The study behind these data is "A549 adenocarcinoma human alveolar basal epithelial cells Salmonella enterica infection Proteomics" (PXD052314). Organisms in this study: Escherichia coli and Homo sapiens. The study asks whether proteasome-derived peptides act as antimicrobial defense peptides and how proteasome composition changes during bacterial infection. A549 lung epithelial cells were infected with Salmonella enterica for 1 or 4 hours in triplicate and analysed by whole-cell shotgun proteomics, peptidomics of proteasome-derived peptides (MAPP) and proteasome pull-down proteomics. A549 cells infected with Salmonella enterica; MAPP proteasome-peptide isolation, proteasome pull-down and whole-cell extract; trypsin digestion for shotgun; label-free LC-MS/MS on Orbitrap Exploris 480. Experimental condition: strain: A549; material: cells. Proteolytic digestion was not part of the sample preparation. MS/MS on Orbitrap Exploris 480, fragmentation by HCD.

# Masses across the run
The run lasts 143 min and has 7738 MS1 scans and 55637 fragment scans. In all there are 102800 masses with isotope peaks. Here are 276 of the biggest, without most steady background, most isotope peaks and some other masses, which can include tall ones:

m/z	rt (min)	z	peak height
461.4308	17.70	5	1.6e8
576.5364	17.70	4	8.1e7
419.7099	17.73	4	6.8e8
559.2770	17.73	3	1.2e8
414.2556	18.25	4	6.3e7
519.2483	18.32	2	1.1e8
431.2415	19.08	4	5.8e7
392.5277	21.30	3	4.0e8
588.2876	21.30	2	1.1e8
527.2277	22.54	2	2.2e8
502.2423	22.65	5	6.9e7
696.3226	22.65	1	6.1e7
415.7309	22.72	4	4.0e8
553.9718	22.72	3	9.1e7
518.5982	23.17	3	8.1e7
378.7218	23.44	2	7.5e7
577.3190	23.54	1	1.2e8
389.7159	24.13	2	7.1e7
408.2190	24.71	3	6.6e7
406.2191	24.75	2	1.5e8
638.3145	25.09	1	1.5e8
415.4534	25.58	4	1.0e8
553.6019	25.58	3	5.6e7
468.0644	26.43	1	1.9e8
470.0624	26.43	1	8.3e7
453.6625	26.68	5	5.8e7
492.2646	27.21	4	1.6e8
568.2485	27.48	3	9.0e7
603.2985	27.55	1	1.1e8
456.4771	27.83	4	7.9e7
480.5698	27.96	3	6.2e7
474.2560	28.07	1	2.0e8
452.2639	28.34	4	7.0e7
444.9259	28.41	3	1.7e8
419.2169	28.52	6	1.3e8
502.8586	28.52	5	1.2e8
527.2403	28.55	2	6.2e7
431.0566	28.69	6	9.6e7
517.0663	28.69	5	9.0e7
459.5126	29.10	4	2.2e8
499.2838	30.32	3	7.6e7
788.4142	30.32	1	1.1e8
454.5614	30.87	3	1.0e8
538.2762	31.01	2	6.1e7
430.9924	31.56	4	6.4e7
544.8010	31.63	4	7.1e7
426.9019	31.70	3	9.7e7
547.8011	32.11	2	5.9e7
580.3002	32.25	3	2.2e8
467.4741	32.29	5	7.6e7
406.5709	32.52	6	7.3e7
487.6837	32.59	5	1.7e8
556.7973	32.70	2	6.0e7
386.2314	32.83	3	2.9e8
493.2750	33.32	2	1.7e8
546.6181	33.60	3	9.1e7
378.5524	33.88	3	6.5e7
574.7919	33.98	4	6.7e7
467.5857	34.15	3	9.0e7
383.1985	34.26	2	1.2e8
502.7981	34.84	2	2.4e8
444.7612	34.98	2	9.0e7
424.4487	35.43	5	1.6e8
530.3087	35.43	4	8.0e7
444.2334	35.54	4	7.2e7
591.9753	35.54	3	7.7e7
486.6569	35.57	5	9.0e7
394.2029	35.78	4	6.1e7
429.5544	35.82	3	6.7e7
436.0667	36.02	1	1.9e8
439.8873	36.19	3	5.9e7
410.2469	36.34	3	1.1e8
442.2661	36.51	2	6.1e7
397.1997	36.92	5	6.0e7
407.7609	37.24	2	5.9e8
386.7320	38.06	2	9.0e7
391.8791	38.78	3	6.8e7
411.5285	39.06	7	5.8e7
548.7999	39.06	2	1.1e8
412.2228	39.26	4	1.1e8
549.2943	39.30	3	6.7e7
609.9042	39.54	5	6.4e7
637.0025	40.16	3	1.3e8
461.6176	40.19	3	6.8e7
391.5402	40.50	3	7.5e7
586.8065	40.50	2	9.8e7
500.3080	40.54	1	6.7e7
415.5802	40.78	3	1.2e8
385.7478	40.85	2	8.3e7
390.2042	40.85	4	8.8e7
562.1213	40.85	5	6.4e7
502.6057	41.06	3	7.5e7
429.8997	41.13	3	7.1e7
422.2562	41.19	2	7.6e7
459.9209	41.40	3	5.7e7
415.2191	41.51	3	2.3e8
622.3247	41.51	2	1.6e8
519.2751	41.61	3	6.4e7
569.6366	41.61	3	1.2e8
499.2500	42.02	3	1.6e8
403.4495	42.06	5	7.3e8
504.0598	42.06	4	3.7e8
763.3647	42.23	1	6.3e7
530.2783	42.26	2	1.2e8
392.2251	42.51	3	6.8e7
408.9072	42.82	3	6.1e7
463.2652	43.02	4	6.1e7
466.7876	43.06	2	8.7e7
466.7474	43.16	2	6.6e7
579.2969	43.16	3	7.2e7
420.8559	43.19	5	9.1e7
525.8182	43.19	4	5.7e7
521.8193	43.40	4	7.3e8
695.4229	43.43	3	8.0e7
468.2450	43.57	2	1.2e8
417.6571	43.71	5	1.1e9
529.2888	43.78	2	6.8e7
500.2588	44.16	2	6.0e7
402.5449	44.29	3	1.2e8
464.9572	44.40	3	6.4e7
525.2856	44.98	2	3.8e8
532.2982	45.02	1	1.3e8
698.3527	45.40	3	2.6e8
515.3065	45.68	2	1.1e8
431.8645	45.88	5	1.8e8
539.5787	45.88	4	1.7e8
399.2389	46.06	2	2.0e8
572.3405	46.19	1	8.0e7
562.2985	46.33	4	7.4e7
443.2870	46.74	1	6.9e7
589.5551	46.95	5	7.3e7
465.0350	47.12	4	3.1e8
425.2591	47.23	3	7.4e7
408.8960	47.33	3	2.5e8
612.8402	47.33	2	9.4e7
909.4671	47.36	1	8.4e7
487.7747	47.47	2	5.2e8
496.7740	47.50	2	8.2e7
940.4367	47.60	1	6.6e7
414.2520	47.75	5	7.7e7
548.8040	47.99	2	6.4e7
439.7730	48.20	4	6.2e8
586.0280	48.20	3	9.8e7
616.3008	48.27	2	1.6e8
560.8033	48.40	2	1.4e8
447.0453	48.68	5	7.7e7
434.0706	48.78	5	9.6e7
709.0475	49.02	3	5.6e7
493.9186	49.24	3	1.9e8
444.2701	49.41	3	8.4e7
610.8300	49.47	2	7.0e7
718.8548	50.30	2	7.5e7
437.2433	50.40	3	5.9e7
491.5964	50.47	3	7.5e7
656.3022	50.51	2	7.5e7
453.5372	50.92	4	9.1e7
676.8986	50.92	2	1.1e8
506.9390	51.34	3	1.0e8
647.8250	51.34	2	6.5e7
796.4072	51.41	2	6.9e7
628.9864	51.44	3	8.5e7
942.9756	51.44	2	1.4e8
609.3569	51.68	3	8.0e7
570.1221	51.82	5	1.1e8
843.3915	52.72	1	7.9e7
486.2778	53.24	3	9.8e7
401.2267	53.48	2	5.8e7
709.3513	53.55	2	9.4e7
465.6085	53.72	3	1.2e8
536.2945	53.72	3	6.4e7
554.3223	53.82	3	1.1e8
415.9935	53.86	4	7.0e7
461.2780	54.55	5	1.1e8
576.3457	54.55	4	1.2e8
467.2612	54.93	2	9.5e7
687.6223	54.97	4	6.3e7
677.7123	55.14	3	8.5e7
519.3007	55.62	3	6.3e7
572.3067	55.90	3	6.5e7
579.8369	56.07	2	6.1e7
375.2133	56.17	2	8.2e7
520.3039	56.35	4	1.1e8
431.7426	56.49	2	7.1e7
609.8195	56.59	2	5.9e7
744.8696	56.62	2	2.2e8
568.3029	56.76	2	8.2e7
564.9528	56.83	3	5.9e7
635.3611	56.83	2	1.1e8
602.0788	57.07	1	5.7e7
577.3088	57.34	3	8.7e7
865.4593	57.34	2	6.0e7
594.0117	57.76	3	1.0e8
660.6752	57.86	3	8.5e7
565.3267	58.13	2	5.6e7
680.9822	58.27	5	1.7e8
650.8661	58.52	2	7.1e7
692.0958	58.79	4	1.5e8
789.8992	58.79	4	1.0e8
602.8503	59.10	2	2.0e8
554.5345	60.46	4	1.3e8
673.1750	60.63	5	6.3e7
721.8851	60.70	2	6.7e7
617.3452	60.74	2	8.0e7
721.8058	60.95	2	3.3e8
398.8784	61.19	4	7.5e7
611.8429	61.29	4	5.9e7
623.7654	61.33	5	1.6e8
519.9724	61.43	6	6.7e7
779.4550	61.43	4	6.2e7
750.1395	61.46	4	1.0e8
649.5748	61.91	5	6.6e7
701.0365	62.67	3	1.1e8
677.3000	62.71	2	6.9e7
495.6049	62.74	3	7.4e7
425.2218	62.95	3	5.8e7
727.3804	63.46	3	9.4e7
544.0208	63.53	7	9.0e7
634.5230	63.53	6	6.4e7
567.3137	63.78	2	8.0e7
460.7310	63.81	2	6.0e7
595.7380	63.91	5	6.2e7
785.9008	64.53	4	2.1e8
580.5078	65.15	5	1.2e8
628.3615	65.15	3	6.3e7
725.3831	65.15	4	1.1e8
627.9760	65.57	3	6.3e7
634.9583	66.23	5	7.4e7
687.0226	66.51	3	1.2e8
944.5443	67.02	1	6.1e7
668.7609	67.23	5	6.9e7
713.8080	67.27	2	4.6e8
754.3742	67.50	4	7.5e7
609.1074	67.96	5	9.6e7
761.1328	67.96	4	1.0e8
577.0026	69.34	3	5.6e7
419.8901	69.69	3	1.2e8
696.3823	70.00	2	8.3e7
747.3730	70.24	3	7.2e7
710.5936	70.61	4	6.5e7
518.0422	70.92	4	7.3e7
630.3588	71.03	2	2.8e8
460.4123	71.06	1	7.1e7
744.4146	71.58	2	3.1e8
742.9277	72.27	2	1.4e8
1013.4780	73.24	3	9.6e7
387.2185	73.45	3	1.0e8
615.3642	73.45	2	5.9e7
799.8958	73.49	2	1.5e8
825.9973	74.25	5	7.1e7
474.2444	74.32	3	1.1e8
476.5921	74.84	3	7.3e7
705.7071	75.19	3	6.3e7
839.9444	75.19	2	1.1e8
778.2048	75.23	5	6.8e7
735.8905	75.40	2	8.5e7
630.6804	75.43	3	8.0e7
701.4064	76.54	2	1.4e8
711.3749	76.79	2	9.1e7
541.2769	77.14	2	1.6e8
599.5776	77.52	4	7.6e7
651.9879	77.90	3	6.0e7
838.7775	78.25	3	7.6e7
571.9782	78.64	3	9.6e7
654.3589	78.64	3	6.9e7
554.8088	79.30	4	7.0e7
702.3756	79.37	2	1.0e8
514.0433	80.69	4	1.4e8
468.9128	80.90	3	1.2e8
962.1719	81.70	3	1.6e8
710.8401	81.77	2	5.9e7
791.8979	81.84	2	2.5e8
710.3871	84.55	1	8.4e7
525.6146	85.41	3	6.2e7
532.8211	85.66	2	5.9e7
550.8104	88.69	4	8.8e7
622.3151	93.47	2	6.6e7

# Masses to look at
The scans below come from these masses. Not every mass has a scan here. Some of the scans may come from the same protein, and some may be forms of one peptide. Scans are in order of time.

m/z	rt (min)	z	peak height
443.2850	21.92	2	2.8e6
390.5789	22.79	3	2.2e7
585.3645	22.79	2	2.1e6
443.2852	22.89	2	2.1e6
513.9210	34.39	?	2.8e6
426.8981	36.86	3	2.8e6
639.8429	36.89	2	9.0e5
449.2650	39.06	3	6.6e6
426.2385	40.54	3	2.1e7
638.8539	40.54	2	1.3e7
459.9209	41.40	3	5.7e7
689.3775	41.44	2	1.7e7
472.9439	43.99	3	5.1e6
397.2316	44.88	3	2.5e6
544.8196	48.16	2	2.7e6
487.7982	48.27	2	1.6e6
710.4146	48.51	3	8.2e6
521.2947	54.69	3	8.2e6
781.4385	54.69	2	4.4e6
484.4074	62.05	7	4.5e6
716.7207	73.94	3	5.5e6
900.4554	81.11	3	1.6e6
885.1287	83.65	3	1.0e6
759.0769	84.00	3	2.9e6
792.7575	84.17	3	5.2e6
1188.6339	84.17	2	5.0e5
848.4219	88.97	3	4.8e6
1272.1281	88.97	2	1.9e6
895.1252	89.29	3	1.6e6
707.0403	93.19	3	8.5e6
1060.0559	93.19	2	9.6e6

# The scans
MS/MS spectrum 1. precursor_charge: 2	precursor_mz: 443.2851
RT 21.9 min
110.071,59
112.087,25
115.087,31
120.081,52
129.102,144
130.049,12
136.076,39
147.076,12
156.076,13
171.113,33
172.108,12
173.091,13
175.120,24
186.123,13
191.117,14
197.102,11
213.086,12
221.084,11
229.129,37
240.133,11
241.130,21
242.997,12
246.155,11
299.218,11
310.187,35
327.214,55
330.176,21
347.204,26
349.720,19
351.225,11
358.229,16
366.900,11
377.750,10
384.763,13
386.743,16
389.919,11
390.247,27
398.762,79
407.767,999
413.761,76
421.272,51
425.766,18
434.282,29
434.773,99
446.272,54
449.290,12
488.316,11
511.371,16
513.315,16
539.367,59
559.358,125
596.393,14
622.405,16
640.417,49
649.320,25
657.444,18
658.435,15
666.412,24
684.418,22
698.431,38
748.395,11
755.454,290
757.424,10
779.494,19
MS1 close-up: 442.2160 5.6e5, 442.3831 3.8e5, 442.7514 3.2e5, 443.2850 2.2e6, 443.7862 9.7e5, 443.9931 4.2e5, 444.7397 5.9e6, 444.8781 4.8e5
Top candidate: IGRLVTRA 99%
Peak assignments: 112.09 (immonium R-NH3); 171.11 (b2); 229.13 (y2-NH3); 246.16 (y2); 299.22 (a3); 310.19 (b3-NH3); 327.21 (b3); 330.18 (y3-NH3); 347.20 (y3); 349.72 (y6-NH3++); 358.23 (y6++); 386.74 (y7++); 390.25 (b7-NH3++); 398.76 (b7++); 434.28 (p-H2O++); 434.77 (p-NH3++); 446.27 (y4); 511.37 (a5); 539.37 (b5); 559.36 (y5); 622.41 (b6-H2O); 640.42 (b6); 698.43 (y6-NH3); 755.45 (y7-NH3); 779.49 (b7-NH3)

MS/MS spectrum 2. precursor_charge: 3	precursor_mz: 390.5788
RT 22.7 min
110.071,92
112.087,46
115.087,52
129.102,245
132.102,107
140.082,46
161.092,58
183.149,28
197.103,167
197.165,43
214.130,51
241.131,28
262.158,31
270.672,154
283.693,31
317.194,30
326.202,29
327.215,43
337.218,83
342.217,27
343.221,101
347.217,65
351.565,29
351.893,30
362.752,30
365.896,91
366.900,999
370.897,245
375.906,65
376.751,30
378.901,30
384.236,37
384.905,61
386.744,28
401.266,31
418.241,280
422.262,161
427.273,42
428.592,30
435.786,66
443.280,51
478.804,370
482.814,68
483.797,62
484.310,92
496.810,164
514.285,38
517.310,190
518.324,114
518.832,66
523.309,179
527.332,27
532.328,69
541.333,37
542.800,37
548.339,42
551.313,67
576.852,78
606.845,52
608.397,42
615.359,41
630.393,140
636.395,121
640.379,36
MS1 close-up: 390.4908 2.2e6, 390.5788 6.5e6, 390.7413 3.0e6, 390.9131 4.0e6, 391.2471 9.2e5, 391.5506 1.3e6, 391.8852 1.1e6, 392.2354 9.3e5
Top candidate: GRIGRLVTRAA 99%
Peak assignments: 112.09 (immonium R-NH3); 161.09 (y2); 197.10 (b2-NH3); 214.13 (b2); 262.16 (b5-NH3++); 270.67 (b5++); 317.19 (y3); 327.22 (b3); 376.75 (b7++); 384.24 (b4); 384.91 (p-NH3+++); 418.24 (y4); 422.26 (y8++); 427.27 (b8++); 478.80 (y9++); 496.81 (b9-NH3++); 517.31 (y5); 523.31 (b5-NH3); 532.33 (b10-NH3++); 548.34 (y10-NH3++); 630.39 (y6); 636.40 (b6-NH3)

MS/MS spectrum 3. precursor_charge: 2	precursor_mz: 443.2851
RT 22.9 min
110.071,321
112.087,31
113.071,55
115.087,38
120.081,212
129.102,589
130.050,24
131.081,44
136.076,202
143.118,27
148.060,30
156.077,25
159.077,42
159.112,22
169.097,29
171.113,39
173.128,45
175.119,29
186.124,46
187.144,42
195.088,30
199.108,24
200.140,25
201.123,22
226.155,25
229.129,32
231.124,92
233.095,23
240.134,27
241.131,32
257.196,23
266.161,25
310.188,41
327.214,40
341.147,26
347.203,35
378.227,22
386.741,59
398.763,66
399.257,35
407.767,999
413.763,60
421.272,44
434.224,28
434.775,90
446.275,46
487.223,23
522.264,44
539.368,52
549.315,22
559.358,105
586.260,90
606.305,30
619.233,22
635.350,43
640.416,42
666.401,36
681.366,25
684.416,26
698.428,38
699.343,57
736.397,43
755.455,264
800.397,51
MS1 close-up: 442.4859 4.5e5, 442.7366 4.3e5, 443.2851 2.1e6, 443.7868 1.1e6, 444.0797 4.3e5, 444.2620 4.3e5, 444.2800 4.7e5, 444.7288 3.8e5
Same precursor as scan 1. Recurring here: scan 1's b3, b5, b6, b7++, y3, y4, y5 and y7++.
Top candidate: IGRLVTRA 99%
Peak assignments: 112.09 (immonium R-NH3); 143.12 (a2); 171.11 (b2); 229.13 (y2-NH3); 310.19 (b3-NH3); 327.21 (b3); 347.20 (y3); 378.23 (y7-NH3++); 386.74 (y7++); 398.76 (b7++); 434.78 (p-NH3++); 446.28 (y4); 539.37 (b5); 559.36 (y5); 640.42 (b6); 698.43 (y6-NH3); 755.46 (y7-NH3)

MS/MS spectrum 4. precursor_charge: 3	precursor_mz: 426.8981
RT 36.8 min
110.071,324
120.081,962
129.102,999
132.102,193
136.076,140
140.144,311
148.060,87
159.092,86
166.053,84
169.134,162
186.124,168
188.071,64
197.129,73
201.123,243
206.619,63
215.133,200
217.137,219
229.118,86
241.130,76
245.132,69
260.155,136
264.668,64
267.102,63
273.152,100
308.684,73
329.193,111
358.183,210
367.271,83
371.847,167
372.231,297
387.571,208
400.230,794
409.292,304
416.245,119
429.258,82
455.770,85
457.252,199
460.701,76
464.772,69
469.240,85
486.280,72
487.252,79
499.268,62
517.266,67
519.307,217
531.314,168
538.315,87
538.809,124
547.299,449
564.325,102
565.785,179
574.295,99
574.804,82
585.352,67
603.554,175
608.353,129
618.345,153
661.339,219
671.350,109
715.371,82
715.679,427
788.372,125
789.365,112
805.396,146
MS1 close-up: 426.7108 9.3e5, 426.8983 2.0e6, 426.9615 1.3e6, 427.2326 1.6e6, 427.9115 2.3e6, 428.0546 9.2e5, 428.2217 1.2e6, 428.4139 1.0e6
Top candidate: TRAAFNSGKVDI 99%
Peak assignments: 120.08 (immonium F); 132.10 (y1); 229.12 (y2-H2O); 241.13 (b2-NH3); 329.19 (b3); 358.18 (y7-NH3++); 400.23 (b4); 519.31 (a5); 531.31 (y5); 547.30 (b5); 565.79 (b11-NH3++); 574.30 (b11++); 618.35 (y6); 661.34 (b6); 788.37 (b8-NH3); 805.40 (b8)

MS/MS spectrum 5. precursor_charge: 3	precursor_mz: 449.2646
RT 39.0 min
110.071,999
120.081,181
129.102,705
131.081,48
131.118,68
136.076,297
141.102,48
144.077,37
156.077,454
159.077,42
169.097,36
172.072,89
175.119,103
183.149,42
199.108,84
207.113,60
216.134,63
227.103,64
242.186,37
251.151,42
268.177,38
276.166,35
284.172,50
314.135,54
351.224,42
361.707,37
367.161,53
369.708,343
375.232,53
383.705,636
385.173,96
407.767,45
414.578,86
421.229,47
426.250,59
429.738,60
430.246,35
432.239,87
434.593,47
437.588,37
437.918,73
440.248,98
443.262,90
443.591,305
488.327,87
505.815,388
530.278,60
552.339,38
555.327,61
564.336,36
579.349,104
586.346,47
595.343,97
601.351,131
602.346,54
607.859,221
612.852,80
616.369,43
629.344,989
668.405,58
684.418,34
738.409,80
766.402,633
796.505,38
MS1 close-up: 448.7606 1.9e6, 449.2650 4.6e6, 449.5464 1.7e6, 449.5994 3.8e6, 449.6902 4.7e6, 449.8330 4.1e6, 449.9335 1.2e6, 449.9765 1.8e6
Top candidate: NGFGRIGRLVTR 99%
Peak assignments: 120.08 (immonium F); 144.08 (a2); 172.07 (b2); 175.12 (y1); 276.17 (y2); 351.22 (y6++); 375.23 (y3); 407.77 (y7++); 421.23 (b8-NH3++); 429.74 (b8++); 443.26 (p-H2O+++); 443.59 (p-NH3+++); 488.33 (y4); 505.82 (y9-NH3++); 579.35 (y10-NH3++); 586.35 (b11++); 607.86 (y11-NH3++); 616.37 (y11++); 684.42 (y6-NH3); 796.51 (y7-H2O)

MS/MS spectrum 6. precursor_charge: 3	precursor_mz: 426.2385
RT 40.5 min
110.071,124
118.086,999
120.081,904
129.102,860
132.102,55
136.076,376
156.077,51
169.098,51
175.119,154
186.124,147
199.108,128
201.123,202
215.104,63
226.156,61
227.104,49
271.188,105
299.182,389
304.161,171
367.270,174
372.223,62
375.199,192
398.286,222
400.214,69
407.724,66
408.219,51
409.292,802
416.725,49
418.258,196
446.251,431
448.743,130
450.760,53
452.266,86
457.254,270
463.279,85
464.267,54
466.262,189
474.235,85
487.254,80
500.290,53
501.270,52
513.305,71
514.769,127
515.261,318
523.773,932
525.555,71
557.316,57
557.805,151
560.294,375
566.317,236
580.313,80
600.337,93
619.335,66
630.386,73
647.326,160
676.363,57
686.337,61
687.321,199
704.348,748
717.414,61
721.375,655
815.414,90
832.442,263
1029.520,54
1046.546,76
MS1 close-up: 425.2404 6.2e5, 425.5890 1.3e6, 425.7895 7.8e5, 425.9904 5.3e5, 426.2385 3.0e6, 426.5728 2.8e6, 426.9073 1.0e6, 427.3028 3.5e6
Top candidate: RAAFNSGKVDIV 99%
Peak assignments: 118.09 (y1); 120.08 (immonium F); 186.12 (int(GK)); 215.10 (int(VD)); 271.19 (a3); 299.18 (b3); 372.22 (int(SGKV)); 407.72 (b8-H2O++); 416.73 (b8++); 418.26 (a4); 446.25 (b4); 457.25 (b9-H2O++); 466.26 (b9++); 514.77 (b10-H2O++); 515.26 (b10-NH3++); 523.77 (b10++); 560.29 (b5); 580.31 (b11++); 619.34 (a6); 630.39 (y6); 647.33 (b6); 686.34 (b7-H2O); 687.32 (b7-NH3); 704.35 (b7); 717.41 (y7); 815.41 (b8-NH3); 832.44 (b8); 1029.52 (b10-NH3); 1046.55 (b10)

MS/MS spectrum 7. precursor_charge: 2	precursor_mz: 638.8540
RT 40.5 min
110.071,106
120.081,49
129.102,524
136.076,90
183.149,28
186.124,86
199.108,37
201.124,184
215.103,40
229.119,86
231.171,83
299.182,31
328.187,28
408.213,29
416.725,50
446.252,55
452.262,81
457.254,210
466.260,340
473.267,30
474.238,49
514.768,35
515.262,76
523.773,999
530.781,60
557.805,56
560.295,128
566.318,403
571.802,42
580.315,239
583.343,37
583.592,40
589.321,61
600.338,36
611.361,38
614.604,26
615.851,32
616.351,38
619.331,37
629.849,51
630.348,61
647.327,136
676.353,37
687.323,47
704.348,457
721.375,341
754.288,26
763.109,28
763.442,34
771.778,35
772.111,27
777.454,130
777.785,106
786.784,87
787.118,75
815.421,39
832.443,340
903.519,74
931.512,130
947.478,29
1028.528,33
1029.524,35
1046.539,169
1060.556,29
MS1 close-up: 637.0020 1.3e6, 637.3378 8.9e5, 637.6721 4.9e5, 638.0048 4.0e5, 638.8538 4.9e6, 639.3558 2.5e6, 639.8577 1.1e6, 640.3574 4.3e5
The same neutral mass as scan 6, in a different charge state and at about the same time. The peaks in common include that scan's b6, b7, b8, b8++, b9++, b10, b10++ and b11++.
Top candidate: RAAFNSGKVDIV 99%
Peak assignments: 120.08 (immonium F); 186.12 (int(GK)); 201.12 (int(DI-CO)); 215.10 (int(VD)); 229.12 (int(DI)); 231.17 (y2); 299.18 (b3); 328.19 (y3-H2O); 408.21 (b8-NH3++); 416.73 (b8++); 446.25 (b4); 457.25 (b9-H2O++); 466.26 (b9++); 514.77 (b10-H2O++); 515.26 (b10-NH3++); 523.77 (b10++); 560.30 (b5); 571.80 (b11-NH3++); 580.32 (b11++); 619.33 (a6); 629.85 (p-H2O++); 630.35 (p-NH3++); 647.33 (b6); 676.35 (a7); 687.32 (b7-NH3); 704.35 (b7); 815.42 (b8-NH3); 832.44 (b8); 903.52 (a9); 931.51 (b9); 1028.53 (b10-H2O); 1029.52 (b10-H2O isotope); 1046.54 (b10)

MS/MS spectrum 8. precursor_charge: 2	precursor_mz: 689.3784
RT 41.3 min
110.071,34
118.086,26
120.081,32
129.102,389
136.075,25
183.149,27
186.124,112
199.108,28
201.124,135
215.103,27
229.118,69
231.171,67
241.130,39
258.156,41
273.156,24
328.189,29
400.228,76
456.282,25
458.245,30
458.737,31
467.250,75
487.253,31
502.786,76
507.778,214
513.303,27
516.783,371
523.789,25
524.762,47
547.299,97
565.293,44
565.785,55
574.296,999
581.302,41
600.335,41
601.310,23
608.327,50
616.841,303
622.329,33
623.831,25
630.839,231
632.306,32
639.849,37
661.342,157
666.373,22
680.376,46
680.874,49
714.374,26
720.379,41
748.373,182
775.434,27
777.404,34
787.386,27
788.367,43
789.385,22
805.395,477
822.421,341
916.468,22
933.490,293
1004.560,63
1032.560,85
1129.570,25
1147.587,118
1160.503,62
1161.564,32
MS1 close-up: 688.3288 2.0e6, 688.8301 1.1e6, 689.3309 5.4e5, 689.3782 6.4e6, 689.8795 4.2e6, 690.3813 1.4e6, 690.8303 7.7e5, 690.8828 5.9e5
Against scan 4, the neutral mass is about 99.07 Da heavier. Shared peaks include that scan's b4, b5, b6, b8 and b11++. Moved by the same mass: that scan's y1 to 231.17 (y2 here).
Top candidate: TRAAFNSGKVDIV 99%
Peak assignments: 118.09 (y1); 120.08 (immonium F); 186.12 (int(GK)); 201.12 (int(DI-CO)); 215.10 (int(VD)); 229.12 (int(DI)); 231.17 (y2); 241.13 (b2-NH3); 258.16 (b2); 273.16 (int(SGK)); 328.19 (y3-H2O); 400.23 (b4); 456.28 (int(KVDI)); 458.25 (b9-H2O++); 458.74 (b9-NH3++); 467.25 (b9++); 507.78 (b10-H2O++); 516.78 (b10++); 547.30 (b5); 565.29 (b11-H2O++); 565.79 (b11-NH3++); 574.30 (b11++); 622.33 (b12-NH3++); 630.84 (b12++); 661.34 (b6); 680.38 (p-H2O++); 680.87 (p-H2O++ isotope); 720.38 (a7); 748.37 (b7); 777.40 (a8); 787.39 (b8-H2O); 788.37 (b8-NH3); 805.40 (b8); 916.47 (b9-NH3); 933.49 (b9); 1004.56 (a10); 1032.56 (b10); 1129.57 (b11-H2O); 1147.59 (b11)

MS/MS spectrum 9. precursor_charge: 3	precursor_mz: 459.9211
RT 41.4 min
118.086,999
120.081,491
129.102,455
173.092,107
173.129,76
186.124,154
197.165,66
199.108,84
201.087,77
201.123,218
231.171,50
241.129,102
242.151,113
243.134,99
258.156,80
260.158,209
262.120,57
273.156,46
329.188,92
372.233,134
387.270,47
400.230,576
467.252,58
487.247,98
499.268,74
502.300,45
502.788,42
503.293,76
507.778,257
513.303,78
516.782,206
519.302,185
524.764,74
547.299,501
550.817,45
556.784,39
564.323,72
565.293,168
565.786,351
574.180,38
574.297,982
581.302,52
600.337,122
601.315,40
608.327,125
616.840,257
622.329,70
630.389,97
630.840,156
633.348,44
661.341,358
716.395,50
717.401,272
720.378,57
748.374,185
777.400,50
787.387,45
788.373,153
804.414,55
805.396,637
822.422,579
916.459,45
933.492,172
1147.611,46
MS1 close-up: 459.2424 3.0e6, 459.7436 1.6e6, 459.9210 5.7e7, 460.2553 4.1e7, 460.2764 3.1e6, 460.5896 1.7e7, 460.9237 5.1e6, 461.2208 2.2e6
The same neutral mass as scan 8, at another charge and at about the same time. Recurring here: scan 8's b8, b9, b9++, b10++, b11++, b12++, y1 and y2.
Top candidate: TRAAFNSGKVDIV 99%
Peak assignments: 118.09 (y1); 120.08 (immonium F); 186.12 (int(GK)); 231.17 (y2); 241.13 (b2-NH3); 258.16 (b2); 262.12 (int(FN)); 273.16 (int(SGK)); 329.19 (b3); 372.23 (a4); 400.23 (b4); 467.25 (b9++); 507.78 (b10-H2O++); 516.78 (b10++); 519.30 (a5); 547.30 (b5); 565.29 (b11-H2O++); 565.79 (b11-NH3++); 574.30 (b11++); 622.33 (b12-NH3++); 630.39 (y6); 630.84 (b12++); 633.35 (a6); 661.34 (b6); 720.38 (a7); 748.37 (b7); 777.40 (a8); 787.39 (b8-H2O); 788.37 (b8-NH3); 805.40 (b8); 916.46 (b9-NH3); 933.49 (b9)

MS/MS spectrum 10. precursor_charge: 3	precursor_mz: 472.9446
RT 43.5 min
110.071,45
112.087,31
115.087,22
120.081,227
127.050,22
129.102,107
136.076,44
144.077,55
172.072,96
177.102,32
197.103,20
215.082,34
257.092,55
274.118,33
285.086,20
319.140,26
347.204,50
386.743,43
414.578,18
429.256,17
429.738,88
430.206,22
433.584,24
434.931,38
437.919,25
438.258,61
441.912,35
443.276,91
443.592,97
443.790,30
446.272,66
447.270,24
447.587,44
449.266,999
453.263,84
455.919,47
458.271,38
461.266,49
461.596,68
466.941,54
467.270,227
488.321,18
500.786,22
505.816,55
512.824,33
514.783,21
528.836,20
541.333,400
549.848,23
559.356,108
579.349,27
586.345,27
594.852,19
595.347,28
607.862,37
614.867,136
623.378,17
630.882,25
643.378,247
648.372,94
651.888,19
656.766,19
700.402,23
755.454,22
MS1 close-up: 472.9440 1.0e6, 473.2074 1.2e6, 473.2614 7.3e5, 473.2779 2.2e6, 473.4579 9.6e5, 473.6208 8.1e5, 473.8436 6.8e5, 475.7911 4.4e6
Compared with scan 5, the neutral mass is about 71.04 Da heavier. Recurring here: that scan's b2, b8++ and b11++. Moved by the same mass, divided by the ion's charge: scan 5's y2 to 347.20 (y3 here), y3 to 446.27 (y4 here), y4 to 559.36 (y5 here), y6++ to 386.74 (y7++ here), y11++ to 651.89 (y12++ here).
Top candidate: NGFGRIGRLVTRA 99%
Peak assignments: 112.09 (immonium R-NH3); 120.08 (immonium F); 144.08 (a2); 172.07 (b2); 319.14 (b3); 347.20 (y3); 386.74 (y7++); 429.74 (b8++); 434.93 (y12+++); 446.27 (y4); 466.94 (p-H2O+++); 467.27 (p-NH3+++); 512.82 (y9-NH3++); 541.33 (y10-NH3++); 549.85 (y10++); 559.36 (y5); 586.35 (b11++); 614.87 (y11-NH3++); 623.38 (y11++); 643.38 (y12-NH3++); 651.89 (y12++); 755.45 (y7-NH3)

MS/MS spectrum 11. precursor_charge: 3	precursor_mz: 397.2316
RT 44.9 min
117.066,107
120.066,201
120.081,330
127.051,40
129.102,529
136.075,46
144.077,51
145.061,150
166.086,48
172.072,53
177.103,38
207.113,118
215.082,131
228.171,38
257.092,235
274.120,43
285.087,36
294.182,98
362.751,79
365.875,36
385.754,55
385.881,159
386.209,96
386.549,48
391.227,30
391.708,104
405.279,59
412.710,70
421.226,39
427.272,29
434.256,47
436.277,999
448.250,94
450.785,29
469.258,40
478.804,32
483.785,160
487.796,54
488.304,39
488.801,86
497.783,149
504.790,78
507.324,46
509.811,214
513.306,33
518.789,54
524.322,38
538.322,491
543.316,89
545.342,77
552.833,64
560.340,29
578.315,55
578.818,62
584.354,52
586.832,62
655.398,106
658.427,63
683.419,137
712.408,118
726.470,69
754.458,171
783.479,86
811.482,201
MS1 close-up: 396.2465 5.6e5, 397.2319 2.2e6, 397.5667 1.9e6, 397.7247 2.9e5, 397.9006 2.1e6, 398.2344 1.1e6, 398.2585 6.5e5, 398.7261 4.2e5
Relative to scan 5, the neutral mass is about 156.10 Da lighter. Shared peaks include that scan's b2. Shifted by that mass, divided by the ion's charge: that scan's y2 to 120.07 (y1 here), y11++ to 538.32 (y10++ here).
Top candidate: NGFGRIGRLVT 99%
Peak assignments: 120.07 (y1); 120.08 (immonium F); 144.08 (a2); 172.07 (b2); 391.23 (p-H2O+++); 421.23 (b8-NH3++); 427.27 (y8-H2O++); 436.28 (y8++); 509.81 (y9++); 538.32 (y10++); 545.34 (y5); 658.43 (y6)

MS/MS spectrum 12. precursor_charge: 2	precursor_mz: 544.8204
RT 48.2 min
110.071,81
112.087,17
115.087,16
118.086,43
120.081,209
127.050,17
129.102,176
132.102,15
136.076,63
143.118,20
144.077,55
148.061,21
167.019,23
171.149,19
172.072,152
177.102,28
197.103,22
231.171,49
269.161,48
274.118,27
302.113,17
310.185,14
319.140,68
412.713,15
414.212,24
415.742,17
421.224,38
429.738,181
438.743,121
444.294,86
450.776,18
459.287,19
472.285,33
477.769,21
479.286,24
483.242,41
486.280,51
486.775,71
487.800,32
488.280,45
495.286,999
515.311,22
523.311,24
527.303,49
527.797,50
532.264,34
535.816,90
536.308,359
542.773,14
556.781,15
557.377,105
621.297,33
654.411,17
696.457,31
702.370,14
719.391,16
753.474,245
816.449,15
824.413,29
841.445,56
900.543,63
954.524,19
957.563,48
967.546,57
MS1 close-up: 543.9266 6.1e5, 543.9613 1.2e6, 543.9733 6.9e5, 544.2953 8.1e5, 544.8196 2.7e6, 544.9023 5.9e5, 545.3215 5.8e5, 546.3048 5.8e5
Top candidate: NGFGRIGRLV 50%; alternatively NGFGRIGRIV 50%
I/L variants: identical fragment masses.
Peak assignments under the best match: 112.09 (immonium R-NH3); 118.09 (y1); 120.08 (immonium F); 144.08 (a2); 172.07 (b2); 231.17 (y2); 302.11 (b3-NH3); 319.14 (b3); 421.22 (b8-NH3++); 429.74 (b8++); 444.29 (y4); 450.78 (y8-NH3++); 459.29 (y8++); 477.77 (b9-NH3++); 479.29 (y9-NH3++); 486.28 (b9++); 487.80 (y9++); 532.26 (b5); 535.82 (p-H2O++); 536.31 (p-NH3++); 557.38 (y5); 696.46 (y6-NH3); 702.37 (b7); 753.47 (y7-NH3); 841.45 (b8-NH3); 900.54 (y8-NH3); 954.52 (b9-NH3); 957.56 (y9-NH3)

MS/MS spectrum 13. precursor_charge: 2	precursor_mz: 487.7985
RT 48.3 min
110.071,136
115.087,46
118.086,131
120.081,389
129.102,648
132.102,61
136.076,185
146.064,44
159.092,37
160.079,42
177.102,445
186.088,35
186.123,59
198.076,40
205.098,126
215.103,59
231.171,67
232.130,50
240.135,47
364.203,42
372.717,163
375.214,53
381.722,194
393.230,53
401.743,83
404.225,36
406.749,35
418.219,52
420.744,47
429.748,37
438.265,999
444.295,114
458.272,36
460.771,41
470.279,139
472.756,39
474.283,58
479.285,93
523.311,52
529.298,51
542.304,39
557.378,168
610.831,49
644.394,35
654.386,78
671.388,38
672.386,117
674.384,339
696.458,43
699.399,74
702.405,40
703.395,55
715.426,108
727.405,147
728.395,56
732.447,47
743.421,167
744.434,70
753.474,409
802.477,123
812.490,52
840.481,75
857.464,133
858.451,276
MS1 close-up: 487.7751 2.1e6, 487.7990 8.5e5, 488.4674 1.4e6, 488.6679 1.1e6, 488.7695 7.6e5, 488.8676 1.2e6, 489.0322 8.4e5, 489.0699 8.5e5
Top candidate: GFGRIGRLV 50%; alternatively GFGRIGRIV 50%
I/L variants: identical fragment masses.
Peak assignments under the best match: 118.09 (y1); 120.08 (immonium F); 177.10 (a2); 205.10 (b2); 231.17 (y2); 364.20 (b7-NH3++); 372.72 (b7++); 418.22 (b4); 420.74 (b8-NH3++); 444.30 (y4); 479.29 (p-NH3++); 557.38 (y5); 696.46 (y6-NH3); 727.41 (b7-NH3); 744.43 (b7); 753.47 (y7-NH3); 840.48 (b8-NH3)
Probably mixed in: AFRVPTANV [z=2] - 232.13 (y2); 375.21 (b3); 474.28 (b4); 672.39 (b6); 743.42 (b7); 857.46 (b8)

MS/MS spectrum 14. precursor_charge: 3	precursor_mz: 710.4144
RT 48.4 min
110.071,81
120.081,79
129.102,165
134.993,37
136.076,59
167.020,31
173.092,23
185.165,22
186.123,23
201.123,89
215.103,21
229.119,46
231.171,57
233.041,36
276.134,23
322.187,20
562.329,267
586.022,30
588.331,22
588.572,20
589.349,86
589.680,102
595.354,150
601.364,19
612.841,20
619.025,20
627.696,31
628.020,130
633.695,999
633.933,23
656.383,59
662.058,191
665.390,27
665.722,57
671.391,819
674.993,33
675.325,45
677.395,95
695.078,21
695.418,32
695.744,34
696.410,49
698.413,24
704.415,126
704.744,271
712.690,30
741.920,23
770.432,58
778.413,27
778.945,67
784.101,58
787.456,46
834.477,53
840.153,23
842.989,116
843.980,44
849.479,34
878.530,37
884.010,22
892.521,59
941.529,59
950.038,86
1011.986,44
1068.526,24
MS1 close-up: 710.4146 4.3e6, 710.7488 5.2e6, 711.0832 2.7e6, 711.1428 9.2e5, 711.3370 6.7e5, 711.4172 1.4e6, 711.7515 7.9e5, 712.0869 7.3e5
Compared with scan 8, this peptide measures about 751.48 Da heavier. The peaks in common include scan 8's y2. Shifted by that mass, divided by the ion's charge: scan 8's b9++ to 842.99 (b16++ here), b10++ to 892.52 (b17++ here), b11++ to 950.04 (b18++ here).
Top candidate: GRIGRLVTRAAFNSGKVDIV 60%; alternatively another sequence or form 40%
Peak assignments: 120.08 (immonium F); 231.17 (y2); 704.42 (p-H2O+++); 704.74 (p-NH3+++); 741.92 (b14-NH3++); 770.43 (b15-NH3++); 778.95 (b15++); 834.48 (b16-NH3++); 842.99 (b16++); 884.01 (b17-NH3++); 892.52 (b17++); 941.53 (b18-NH3++); 950.04 (b18++)

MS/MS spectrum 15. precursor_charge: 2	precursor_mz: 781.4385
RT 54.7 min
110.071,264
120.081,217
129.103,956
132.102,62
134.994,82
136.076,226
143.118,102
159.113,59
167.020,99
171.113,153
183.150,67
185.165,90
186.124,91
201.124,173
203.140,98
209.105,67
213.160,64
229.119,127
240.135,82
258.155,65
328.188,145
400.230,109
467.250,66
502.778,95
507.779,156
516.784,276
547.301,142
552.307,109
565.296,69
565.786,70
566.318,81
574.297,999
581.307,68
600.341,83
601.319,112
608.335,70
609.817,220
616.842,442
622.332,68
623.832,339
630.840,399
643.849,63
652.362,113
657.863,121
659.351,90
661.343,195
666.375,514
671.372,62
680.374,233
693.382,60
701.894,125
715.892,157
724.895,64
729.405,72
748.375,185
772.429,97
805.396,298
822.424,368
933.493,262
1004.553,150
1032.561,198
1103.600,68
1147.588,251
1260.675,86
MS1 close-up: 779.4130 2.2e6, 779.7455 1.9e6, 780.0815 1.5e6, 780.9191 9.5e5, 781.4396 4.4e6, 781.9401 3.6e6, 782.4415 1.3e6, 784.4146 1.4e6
Compared with scan 8, the neutral mass is about 184.12 Da heavier. Recurring here: scan 8's b8, b9, b9++, b10, b10++, b11, b11++ and b12++.
Top candidate: TRAAFNSGKVDIVAI 99%
Peak assignments: 120.08 (immonium F); 132.10 (y1); 143.12 (int(VA-CO)); 171.11 (int(VA)); 185.17 (int(IV-CO)); 186.12 (int(GK)); 201.12 (int(DI-CO)); 203.14 (y2); 213.16 (int(IV)); 229.12 (int(DI)); 258.16 (b2); 328.19 (int(VDI)); 400.23 (b4); 467.25 (b9++); 507.78 (b10-H2O++); 516.78 (b10++); 547.30 (b5); 565.30 (b11-H2O++); 565.79 (b11-NH3++); 574.30 (b11++); 622.33 (b12-NH3++); 630.84 (b12++); 661.34 (b6); 671.37 (b13-H2O++); 680.37 (b13++); 715.89 (b14++); 748.38 (b7); 772.43 (p-H2O++); 805.40 (b8); 933.49 (b9); 1032.56 (b10); 1147.59 (b11); 1260.68 (b12)

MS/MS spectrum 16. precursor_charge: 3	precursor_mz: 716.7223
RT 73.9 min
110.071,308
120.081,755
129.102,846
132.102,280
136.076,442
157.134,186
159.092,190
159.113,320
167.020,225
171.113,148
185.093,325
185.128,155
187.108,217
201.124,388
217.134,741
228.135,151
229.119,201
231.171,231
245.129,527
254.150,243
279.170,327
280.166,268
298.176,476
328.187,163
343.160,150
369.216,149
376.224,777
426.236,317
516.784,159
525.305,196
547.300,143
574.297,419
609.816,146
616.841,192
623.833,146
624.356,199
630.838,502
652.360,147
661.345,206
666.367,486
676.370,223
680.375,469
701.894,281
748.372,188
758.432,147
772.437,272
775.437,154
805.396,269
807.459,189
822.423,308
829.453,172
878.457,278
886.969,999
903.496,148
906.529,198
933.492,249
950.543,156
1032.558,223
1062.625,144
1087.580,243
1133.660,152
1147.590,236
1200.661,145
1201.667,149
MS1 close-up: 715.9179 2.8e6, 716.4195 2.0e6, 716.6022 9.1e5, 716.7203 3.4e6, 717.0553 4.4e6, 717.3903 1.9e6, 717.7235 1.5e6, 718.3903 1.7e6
Relative to scan 15, the neutral mass is about 586.28 Da heavier. The peaks in common include that scan's b9, b10, b10++, b11, b11++, b12++, b13++ and y1.
Top candidate: TRAAFNSGKVDIVAINDPFI 99%
Peak assignments: 120.08 (immonium F); 132.10 (y1); 279.17 (y2); 328.19 (int(VDI)); 343.16 (int(IND)); 376.22 (y3); 516.78 (b10++); 547.30 (b5); 574.30 (b11++); 630.84 (b12++); 661.35 (b6); 680.38 (b13++); 748.37 (b7); 772.44 (b15++); 805.40 (b8); 829.45 (b16++); 878.46 (b17-NH3++); 886.97 (b17++); 933.49 (b9); 1032.56 (b10); 1147.59 (b11)

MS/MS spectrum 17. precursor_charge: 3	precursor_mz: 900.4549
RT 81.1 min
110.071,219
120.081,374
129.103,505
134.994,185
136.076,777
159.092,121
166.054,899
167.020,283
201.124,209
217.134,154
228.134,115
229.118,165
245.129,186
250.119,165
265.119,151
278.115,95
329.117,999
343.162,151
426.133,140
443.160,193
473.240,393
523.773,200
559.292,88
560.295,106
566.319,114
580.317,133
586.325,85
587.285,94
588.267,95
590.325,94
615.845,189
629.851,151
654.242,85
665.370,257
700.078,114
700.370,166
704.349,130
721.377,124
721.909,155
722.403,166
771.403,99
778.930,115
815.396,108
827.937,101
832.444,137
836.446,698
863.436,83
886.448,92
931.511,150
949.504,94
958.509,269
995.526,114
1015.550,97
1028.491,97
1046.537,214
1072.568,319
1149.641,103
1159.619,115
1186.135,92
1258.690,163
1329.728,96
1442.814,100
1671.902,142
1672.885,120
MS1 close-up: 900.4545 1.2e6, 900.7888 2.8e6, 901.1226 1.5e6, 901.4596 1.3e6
Relative to scan 6, this peptide measures about 1422.65 Da heavier. Shared peaks include scan 6's b5, b7, b8, b10, b10++ and b11++.
Top candidate: RAAFNSGKVDIVAINDPFIDLNYM(ox) 99%
Peak assignments: 120.08 (immonium F); 136.08 (immonium Y); 166.05 (y1); 201.12 (int(DI-CO)); 217.13 (int(PF-CO)); 228.13 (int(IN)); 229.12 (int(DI)); 245.13 (int(PF)); 250.12 (int(NY-CO)); 265.12 (y2-CH4SO); 278.12 (int(NY)); 329.12 (y2); 343.16 (int(IND)); 426.13 (y3-NH3); 443.16 (y3); 473.24 (int(DPFI)); 523.77 (b10++); 560.30 (b5); 580.32 (b11++); 586.33 (int(PFIDL)); 629.85 (b12++); 654.24 (y5-NH3); 665.37 (b13++); 700.37 (int(PFIDLN)); 704.35 (b7); 721.91 (b14++); 778.93 (b15++); 827.94 (b16-NH3++); 832.44 (b8); 836.45 (b16++); 931.51 (b9); 949.50 (b18-H2O++); 958.51 (b18++); 1028.49 (y8); 1046.54 (b10); 1072.57 (b20++); 1159.62 (b11); 1186.14 (b22++); 1258.69 (b12); 1329.73 (b13); 1442.81 (b14); 1671.90 (b16)

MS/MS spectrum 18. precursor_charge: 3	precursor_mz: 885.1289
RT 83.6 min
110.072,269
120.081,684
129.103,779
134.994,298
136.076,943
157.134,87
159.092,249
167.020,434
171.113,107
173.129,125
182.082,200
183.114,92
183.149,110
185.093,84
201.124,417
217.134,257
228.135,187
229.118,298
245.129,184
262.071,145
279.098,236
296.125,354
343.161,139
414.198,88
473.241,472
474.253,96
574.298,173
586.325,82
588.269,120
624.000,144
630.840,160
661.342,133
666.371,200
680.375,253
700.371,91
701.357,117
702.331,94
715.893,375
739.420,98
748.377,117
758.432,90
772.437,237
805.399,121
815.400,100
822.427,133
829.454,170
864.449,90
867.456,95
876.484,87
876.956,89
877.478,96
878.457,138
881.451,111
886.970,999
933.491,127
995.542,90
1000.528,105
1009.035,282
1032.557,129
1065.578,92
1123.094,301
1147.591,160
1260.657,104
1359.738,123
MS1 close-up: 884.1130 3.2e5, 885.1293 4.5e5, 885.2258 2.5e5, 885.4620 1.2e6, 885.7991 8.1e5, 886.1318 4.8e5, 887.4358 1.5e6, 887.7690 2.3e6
Compared with scan 16, the neutral mass is about 505.22 Da heavier. The peaks in common include scan 16's b10, b11, b11++, b12++, b13++, b15++, b16++ and b17++. Moved by the same mass: that scan's y3 to 881.45 (y7 here).
Top candidate: TRAAFNSGKVDIVAINDPFIDLNY 99%
Peak assignments: 120.08 (immonium F); 136.08 (immonium Y); 171.11 (int(VA)); 182.08 (y1); 201.12 (int(DI-CO)); 217.13 (int(PF-CO)); 228.14 (int(IN)); 229.12 (int(DI)); 245.13 (int(PF)); 279.10 (y2-NH3); 296.13 (y2); 343.16 (int(IND)); 414.20 (int(AIND)); 473.24 (int(DPFI)); 574.30 (b11++); 586.33 (int(PFIDL)); 630.84 (b12++); 661.34 (b6); 680.38 (b13++); 700.37 (int(PFIDLN)); 715.89 (b14++); 748.38 (b7); 772.44 (b15++); 805.40 (b8); 829.45 (b16++); 878.46 (b17-NH3++); 881.45 (y7); 886.97 (b17++); 933.49 (b9); 1000.53 (b19-NH3++); 1009.04 (b19++); 1032.56 (b10); 1065.58 (b20++); 1123.09 (b21++); 1147.59 (b11); 1260.66 (b12); 1359.74 (b13)

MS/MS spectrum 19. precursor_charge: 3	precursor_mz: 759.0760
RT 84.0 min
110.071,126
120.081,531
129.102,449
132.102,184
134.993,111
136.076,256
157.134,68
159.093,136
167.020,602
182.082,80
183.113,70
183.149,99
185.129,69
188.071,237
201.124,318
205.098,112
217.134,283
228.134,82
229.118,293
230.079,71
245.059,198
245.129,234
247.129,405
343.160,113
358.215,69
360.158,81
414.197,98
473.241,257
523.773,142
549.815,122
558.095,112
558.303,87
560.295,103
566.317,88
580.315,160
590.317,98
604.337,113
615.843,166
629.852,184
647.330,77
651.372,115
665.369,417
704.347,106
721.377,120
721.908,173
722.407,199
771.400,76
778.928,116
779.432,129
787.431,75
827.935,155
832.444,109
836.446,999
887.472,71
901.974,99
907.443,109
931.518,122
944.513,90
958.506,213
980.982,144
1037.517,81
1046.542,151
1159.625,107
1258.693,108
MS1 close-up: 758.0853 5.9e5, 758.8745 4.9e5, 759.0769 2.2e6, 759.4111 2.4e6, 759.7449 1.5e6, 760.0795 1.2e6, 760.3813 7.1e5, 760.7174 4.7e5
Compared with scan 6, the neutral mass is about 998.51 Da heavier. The peaks in common include scan 6's b5, b6, b7, b8, b10, b10++ and b11++.
Top candidate: RAAFNSGKVDIVAINDPFIDL 99%
Peak assignments: 120.08 (immonium F); 132.10 (y1); 157.13 (int(AI-CO)); 185.13 (int(AI)); 217.13 (int(PF-CO)); 228.13 (int(IN)); 229.12 (y2-H2O); 230.08 (int(ND)); 245.13 (int(PF)); 247.13 (y2); 343.16 (int(IND)); 358.22 (int(PFI)); 360.16 (int(DPF)); 414.20 (int(AIND)); 473.24 (int(DPFI)); 523.77 (b10++); 560.30 (b5); 580.32 (b11++); 604.34 (y5); 629.85 (b12++); 647.33 (b6); 665.37 (b13++); 704.35 (b7); 721.91 (b14++); 722.41 (b14++ isotope); 778.93 (b15++); 779.43 (b15++ isotope); 827.94 (b16-NH3++); 832.44 (b8); 836.45 (b16++); 931.52 (b9); 958.51 (b18++); 1046.54 (b10); 1159.63 (b11); 1258.69 (b12)

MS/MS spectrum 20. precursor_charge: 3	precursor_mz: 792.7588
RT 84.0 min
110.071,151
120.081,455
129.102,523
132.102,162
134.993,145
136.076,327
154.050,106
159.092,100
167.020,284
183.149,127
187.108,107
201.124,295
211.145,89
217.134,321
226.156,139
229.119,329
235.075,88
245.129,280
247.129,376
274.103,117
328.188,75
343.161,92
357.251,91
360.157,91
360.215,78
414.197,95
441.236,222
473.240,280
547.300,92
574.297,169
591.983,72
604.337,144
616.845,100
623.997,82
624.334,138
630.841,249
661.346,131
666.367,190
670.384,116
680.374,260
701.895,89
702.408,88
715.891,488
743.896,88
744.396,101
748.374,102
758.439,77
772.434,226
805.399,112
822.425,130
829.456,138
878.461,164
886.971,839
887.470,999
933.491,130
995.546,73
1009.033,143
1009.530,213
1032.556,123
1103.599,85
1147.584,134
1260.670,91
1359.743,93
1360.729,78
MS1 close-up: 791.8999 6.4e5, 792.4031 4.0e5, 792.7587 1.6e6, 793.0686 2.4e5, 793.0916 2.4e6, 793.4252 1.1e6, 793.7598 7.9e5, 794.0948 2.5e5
Relative to scan 19, the neutral mass is about 101.05 Da heavier. Recurring here: scan 19's y1, y2 and y5. Moved by the same mass: that scan's b5 to 661.35 (b6 here), b6 to 748.37 (b7 here), b7 to 805.40 (b8 here), b8 to 933.49 (b9 here), b9 to 1032.56 (b10 here).
Top candidate: TRAAFNSGKVDIVAINDPFIDL 99%
Peak assignments: 120.08 (immonium F); 132.10 (y1); 217.13 (int(PF-CO)); 229.12 (y2-H2O); 245.13 (int(PF)); 247.13 (y2); 328.19 (int(VDI)); 343.16 (int(IND)); 360.16 (int(DPF)); 360.22 (y3); 414.20 (int(AIND)); 473.24 (int(DPFI)); 547.30 (b5); 574.30 (b11++); 604.34 (y5); 630.84 (b12++); 661.35 (b6); 680.37 (b13++); 715.89 (b14++); 748.37 (b7); 772.43 (b15++); 805.40 (b8); 829.46 (b16++); 878.46 (b17-NH3++); 886.97 (b17++); 887.47 (b17++ isotope); 933.49 (b9); 1009.03 (b19++); 1009.53 (b19++ isotope); 1032.56 (b10); 1147.58 (b11); 1260.67 (b12); 1359.74 (b13)

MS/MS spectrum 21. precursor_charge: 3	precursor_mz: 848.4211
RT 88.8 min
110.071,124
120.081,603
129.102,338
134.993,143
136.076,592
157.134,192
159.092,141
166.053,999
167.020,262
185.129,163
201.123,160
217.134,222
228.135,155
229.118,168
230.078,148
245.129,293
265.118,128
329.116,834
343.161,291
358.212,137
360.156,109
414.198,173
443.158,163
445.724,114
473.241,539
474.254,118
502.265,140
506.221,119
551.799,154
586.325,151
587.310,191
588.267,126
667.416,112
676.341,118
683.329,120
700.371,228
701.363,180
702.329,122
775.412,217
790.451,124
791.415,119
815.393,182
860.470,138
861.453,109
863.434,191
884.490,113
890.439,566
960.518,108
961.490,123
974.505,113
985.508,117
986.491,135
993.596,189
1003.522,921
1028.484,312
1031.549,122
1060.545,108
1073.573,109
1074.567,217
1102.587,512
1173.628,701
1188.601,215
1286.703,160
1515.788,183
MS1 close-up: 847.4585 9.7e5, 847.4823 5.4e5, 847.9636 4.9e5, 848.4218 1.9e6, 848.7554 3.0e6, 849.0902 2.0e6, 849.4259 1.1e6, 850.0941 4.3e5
Against scan 17, the neutral mass is about 156.10 Da lighter. The peaks in common include scan 17's y1, y2, y3 and y8. Moved by the same mass, divided by the ion's charge: scan 17's b8 to 676.34 (b7 here), b9 to 775.41 (b8 here), b10 to 890.44 (b9 here), b10++ to 445.72 (b9++ here), b11 to 1003.52 (b10 here).
Top candidate: AAFNSGKVDIVAINDPFIDLNYM(ox) 99%
Peak assignments: 120.08 (immonium F); 136.08 (immonium Y); 157.13 (int(AI-CO)); 166.05 (y1); 185.13 (int(AI)); 201.12 (int(DI-CO)); 217.13 (int(PF-CO)); 228.14 (int(IN)); 229.12 (int(DI)); 230.08 (int(ND)); 245.13 (int(PF)); 265.12 (y2-CH4SO); 329.12 (y2); 343.16 (int(IND)); 358.21 (int(PFI)); 360.16 (int(DPF)); 414.20 (int(AIND)); 443.16 (y3); 445.72 (b9++); 473.24 (int(DPFI)); 502.27 (b10++); 551.80 (b11++); 586.33 (int(PFIDL)); 587.31 (b12++); 676.34 (b7); 700.37 (int(PFIDLN)); 775.41 (b8); 890.44 (b9); 985.51 (b10-H2O); 986.49 (b10-NH3); 1003.52 (b10); 1028.48 (y8); 1102.59 (b11); 1173.63 (b12); 1286.70 (b13); 1515.79 (b15)

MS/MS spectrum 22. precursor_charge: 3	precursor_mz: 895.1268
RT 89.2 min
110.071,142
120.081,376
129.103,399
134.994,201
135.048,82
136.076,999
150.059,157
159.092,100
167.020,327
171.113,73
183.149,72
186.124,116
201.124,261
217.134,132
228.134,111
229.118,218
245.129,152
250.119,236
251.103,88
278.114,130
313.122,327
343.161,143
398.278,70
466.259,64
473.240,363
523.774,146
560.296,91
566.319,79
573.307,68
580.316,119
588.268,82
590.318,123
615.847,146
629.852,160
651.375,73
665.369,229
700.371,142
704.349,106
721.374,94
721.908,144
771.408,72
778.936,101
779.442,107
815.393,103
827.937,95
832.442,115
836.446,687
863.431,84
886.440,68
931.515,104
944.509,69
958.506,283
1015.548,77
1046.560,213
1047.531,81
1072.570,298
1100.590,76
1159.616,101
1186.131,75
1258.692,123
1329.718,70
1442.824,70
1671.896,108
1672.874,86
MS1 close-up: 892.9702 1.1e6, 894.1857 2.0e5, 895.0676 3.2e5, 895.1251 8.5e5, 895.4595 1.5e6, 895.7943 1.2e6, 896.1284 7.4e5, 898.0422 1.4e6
Compared with scan 17, this peptide measures about 15.98 Da lighter. Recurring here: that scan's b14, b14++, b15++, b16, b16++, b18++, b20++ and b22++.
Top candidate: RAAFNSGKVDIVAINDPFIDLNYM 99%
Peak assignments: 120.08 (immonium F); 136.08 (immonium Y); 150.06 (y1); 171.11 (int(VA)); 186.12 (int(GK)); 201.12 (int(DI-CO)); 217.13 (int(PF-CO)); 228.13 (int(IN)); 229.12 (int(DI)); 245.13 (int(PF)); 250.12 (int(NY-CO)); 278.11 (int(NY)); 313.12 (y2); 343.16 (int(IND)); 466.26 (b9++); 473.24 (int(DPFI)); 523.77 (b10++); 560.30 (b5); 580.32 (b11++); 629.85 (b12++); 665.37 (b13++); 700.37 (int(PFIDLN)); 704.35 (b7); 721.91 (b14++); 778.94 (b15++); 779.44 (b15++ isotope); 827.94 (b16-NH3++); 832.44 (b8); 836.45 (b16++); 931.52 (b9); 958.51 (b18++); 1072.57 (b20++); 1159.62 (b11); 1186.13 (b22++); 1258.69 (b12); 1329.72 (b13); 1442.82 (b14); 1671.90 (b16)

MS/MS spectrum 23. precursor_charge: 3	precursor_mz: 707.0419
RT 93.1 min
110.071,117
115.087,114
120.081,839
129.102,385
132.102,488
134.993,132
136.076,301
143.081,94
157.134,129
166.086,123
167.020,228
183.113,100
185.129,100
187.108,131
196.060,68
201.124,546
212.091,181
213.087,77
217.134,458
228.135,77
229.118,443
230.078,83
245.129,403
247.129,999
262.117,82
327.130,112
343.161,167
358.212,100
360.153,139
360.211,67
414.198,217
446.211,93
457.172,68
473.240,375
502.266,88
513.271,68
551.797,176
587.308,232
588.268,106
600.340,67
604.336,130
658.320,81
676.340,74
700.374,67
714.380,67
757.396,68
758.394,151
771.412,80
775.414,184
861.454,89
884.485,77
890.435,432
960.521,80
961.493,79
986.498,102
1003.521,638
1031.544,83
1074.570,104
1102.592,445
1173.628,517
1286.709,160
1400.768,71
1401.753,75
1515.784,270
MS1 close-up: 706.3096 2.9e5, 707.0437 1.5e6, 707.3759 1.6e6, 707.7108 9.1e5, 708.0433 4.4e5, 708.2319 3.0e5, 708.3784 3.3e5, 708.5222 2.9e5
Compared with scan 19, the neutral mass is about 156.10 Da lighter. Shared peaks include scan 19's y1, y2 and y5. Moved by the same mass, divided by the ion's charge: that scan's b8 to 676.34 (b7 here), b9 to 775.41 (b8 here), b10 to 890.44 (b9 here), b11 to 1003.52 (b10 here), b11++ to 502.27 (b10++ here).
Top candidate: AAFNSGKVDIVAINDPFIDL 99%
Peak assignments: 115.09 (a2); 120.08 (immonium F); 132.10 (y1); 143.08 (b2); 157.13 (int(AI-CO)); 185.13 (int(AI)); 213.09 (int(DP)); 217.13 (int(PF-CO)); 228.14 (int(IN)); 229.12 (y2-H2O); 230.08 (int(ND)); 245.13 (int(PF)); 247.13 (y2); 262.12 (int(FN)); 327.13 (int(NDP)); 343.16 (int(IND)); 358.21 (int(PFI)); 360.15 (int(DPF)); 360.21 (y3); 414.20 (int(AIND)); 473.24 (int(DPFI)); 502.27 (b10++); 551.80 (b11++); 604.34 (y5); 676.34 (b7); 757.40 (b8-H2O); 758.39 (b15++); 775.41 (b8); 890.44 (b9); 986.50 (b10-NH3); 1003.52 (b10); 1102.59 (b11); 1173.63 (b12); 1286.71 (b13); 1400.77 (b14); 1515.78 (b15)

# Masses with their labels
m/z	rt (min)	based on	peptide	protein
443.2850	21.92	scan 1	IGRLVTRA	GAPDH
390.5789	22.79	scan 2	GRIGRLVTRAA	GAPDH
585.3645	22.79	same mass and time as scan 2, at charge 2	GRIGRLVTRAA	GAPDH
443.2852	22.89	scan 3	IGRLVTRA	GAPDH
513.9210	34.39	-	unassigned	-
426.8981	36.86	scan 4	TRAAFNSGKVDI	GAPDH
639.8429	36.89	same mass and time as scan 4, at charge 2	TRAAFNSGKVDI	GAPDH
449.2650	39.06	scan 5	NGFGRIGRLVTR	GAPDH
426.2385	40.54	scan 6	RAAFNSGKVDIV	GAPDH
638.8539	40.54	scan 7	RAAFNSGKVDIV	GAPDH
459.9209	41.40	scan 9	TRAAFNSGKVDIV	GAPDH
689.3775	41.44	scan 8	TRAAFNSGKVDIV	GAPDH
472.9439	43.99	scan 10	NGFGRIGRLVTRA	GAPDH
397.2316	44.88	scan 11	NGFGRIGRLVT	GAPDH
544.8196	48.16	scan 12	NGFGRIGRLV (I or L uncertain)	GAPDH (or a close relative)
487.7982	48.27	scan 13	GFGRIGRLV (I or L uncertain)	GAPDH (or a close relative)
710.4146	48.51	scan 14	GRIGRLVTRAAFNSGKVDIV (uncertain)	GAPDH, if the peptide is right
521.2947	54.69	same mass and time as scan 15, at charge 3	TRAAFNSGKVDIVAI	GAPDH
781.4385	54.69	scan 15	TRAAFNSGKVDIVAI	GAPDH
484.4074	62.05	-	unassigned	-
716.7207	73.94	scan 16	TRAAFNSGKVDIVAINDPFI	GAPDH
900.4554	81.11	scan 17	RAAFNSGKVDIVAINDPFIDLNYM(ox)	GAPDH
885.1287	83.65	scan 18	TRAAFNSGKVDIVAINDPFIDLNY	GAPDH
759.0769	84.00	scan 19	RAAFNSGKVDIVAINDPFIDL	GAPDH
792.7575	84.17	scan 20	TRAAFNSGKVDIVAINDPFIDL	GAPDH
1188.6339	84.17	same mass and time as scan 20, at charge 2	TRAAFNSGKVDIVAINDPFIDL	GAPDH
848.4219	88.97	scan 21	AAFNSGKVDIVAINDPFIDLNYM(ox)	GAPDH
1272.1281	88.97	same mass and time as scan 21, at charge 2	AAFNSGKVDIVAINDPFIDLNYM(ox)	GAPDH
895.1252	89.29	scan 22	RAAFNSGKVDIVAINDPFIDLNYM	GAPDH
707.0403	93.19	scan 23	AAFNSGKVDIVAINDPFIDL	GAPDH
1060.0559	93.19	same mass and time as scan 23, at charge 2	AAFNSGKVDIVAINDPFIDL	GAPDH

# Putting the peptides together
- Scans 1, 2, 3, 4, 5, 6, 7, 8, 9, 10, 11, 12, 13, 15, 16, 17, 18, 19, 20, 21, 22 and 23: 18 peptides of Glyceraldehyde-3-phosphate dehydrogenase (GAPDH, P04406). These scans cover residues 9-43 of its 335 residues. 2 of the peptides could also come from a close relative. Scan 14 may belong here too.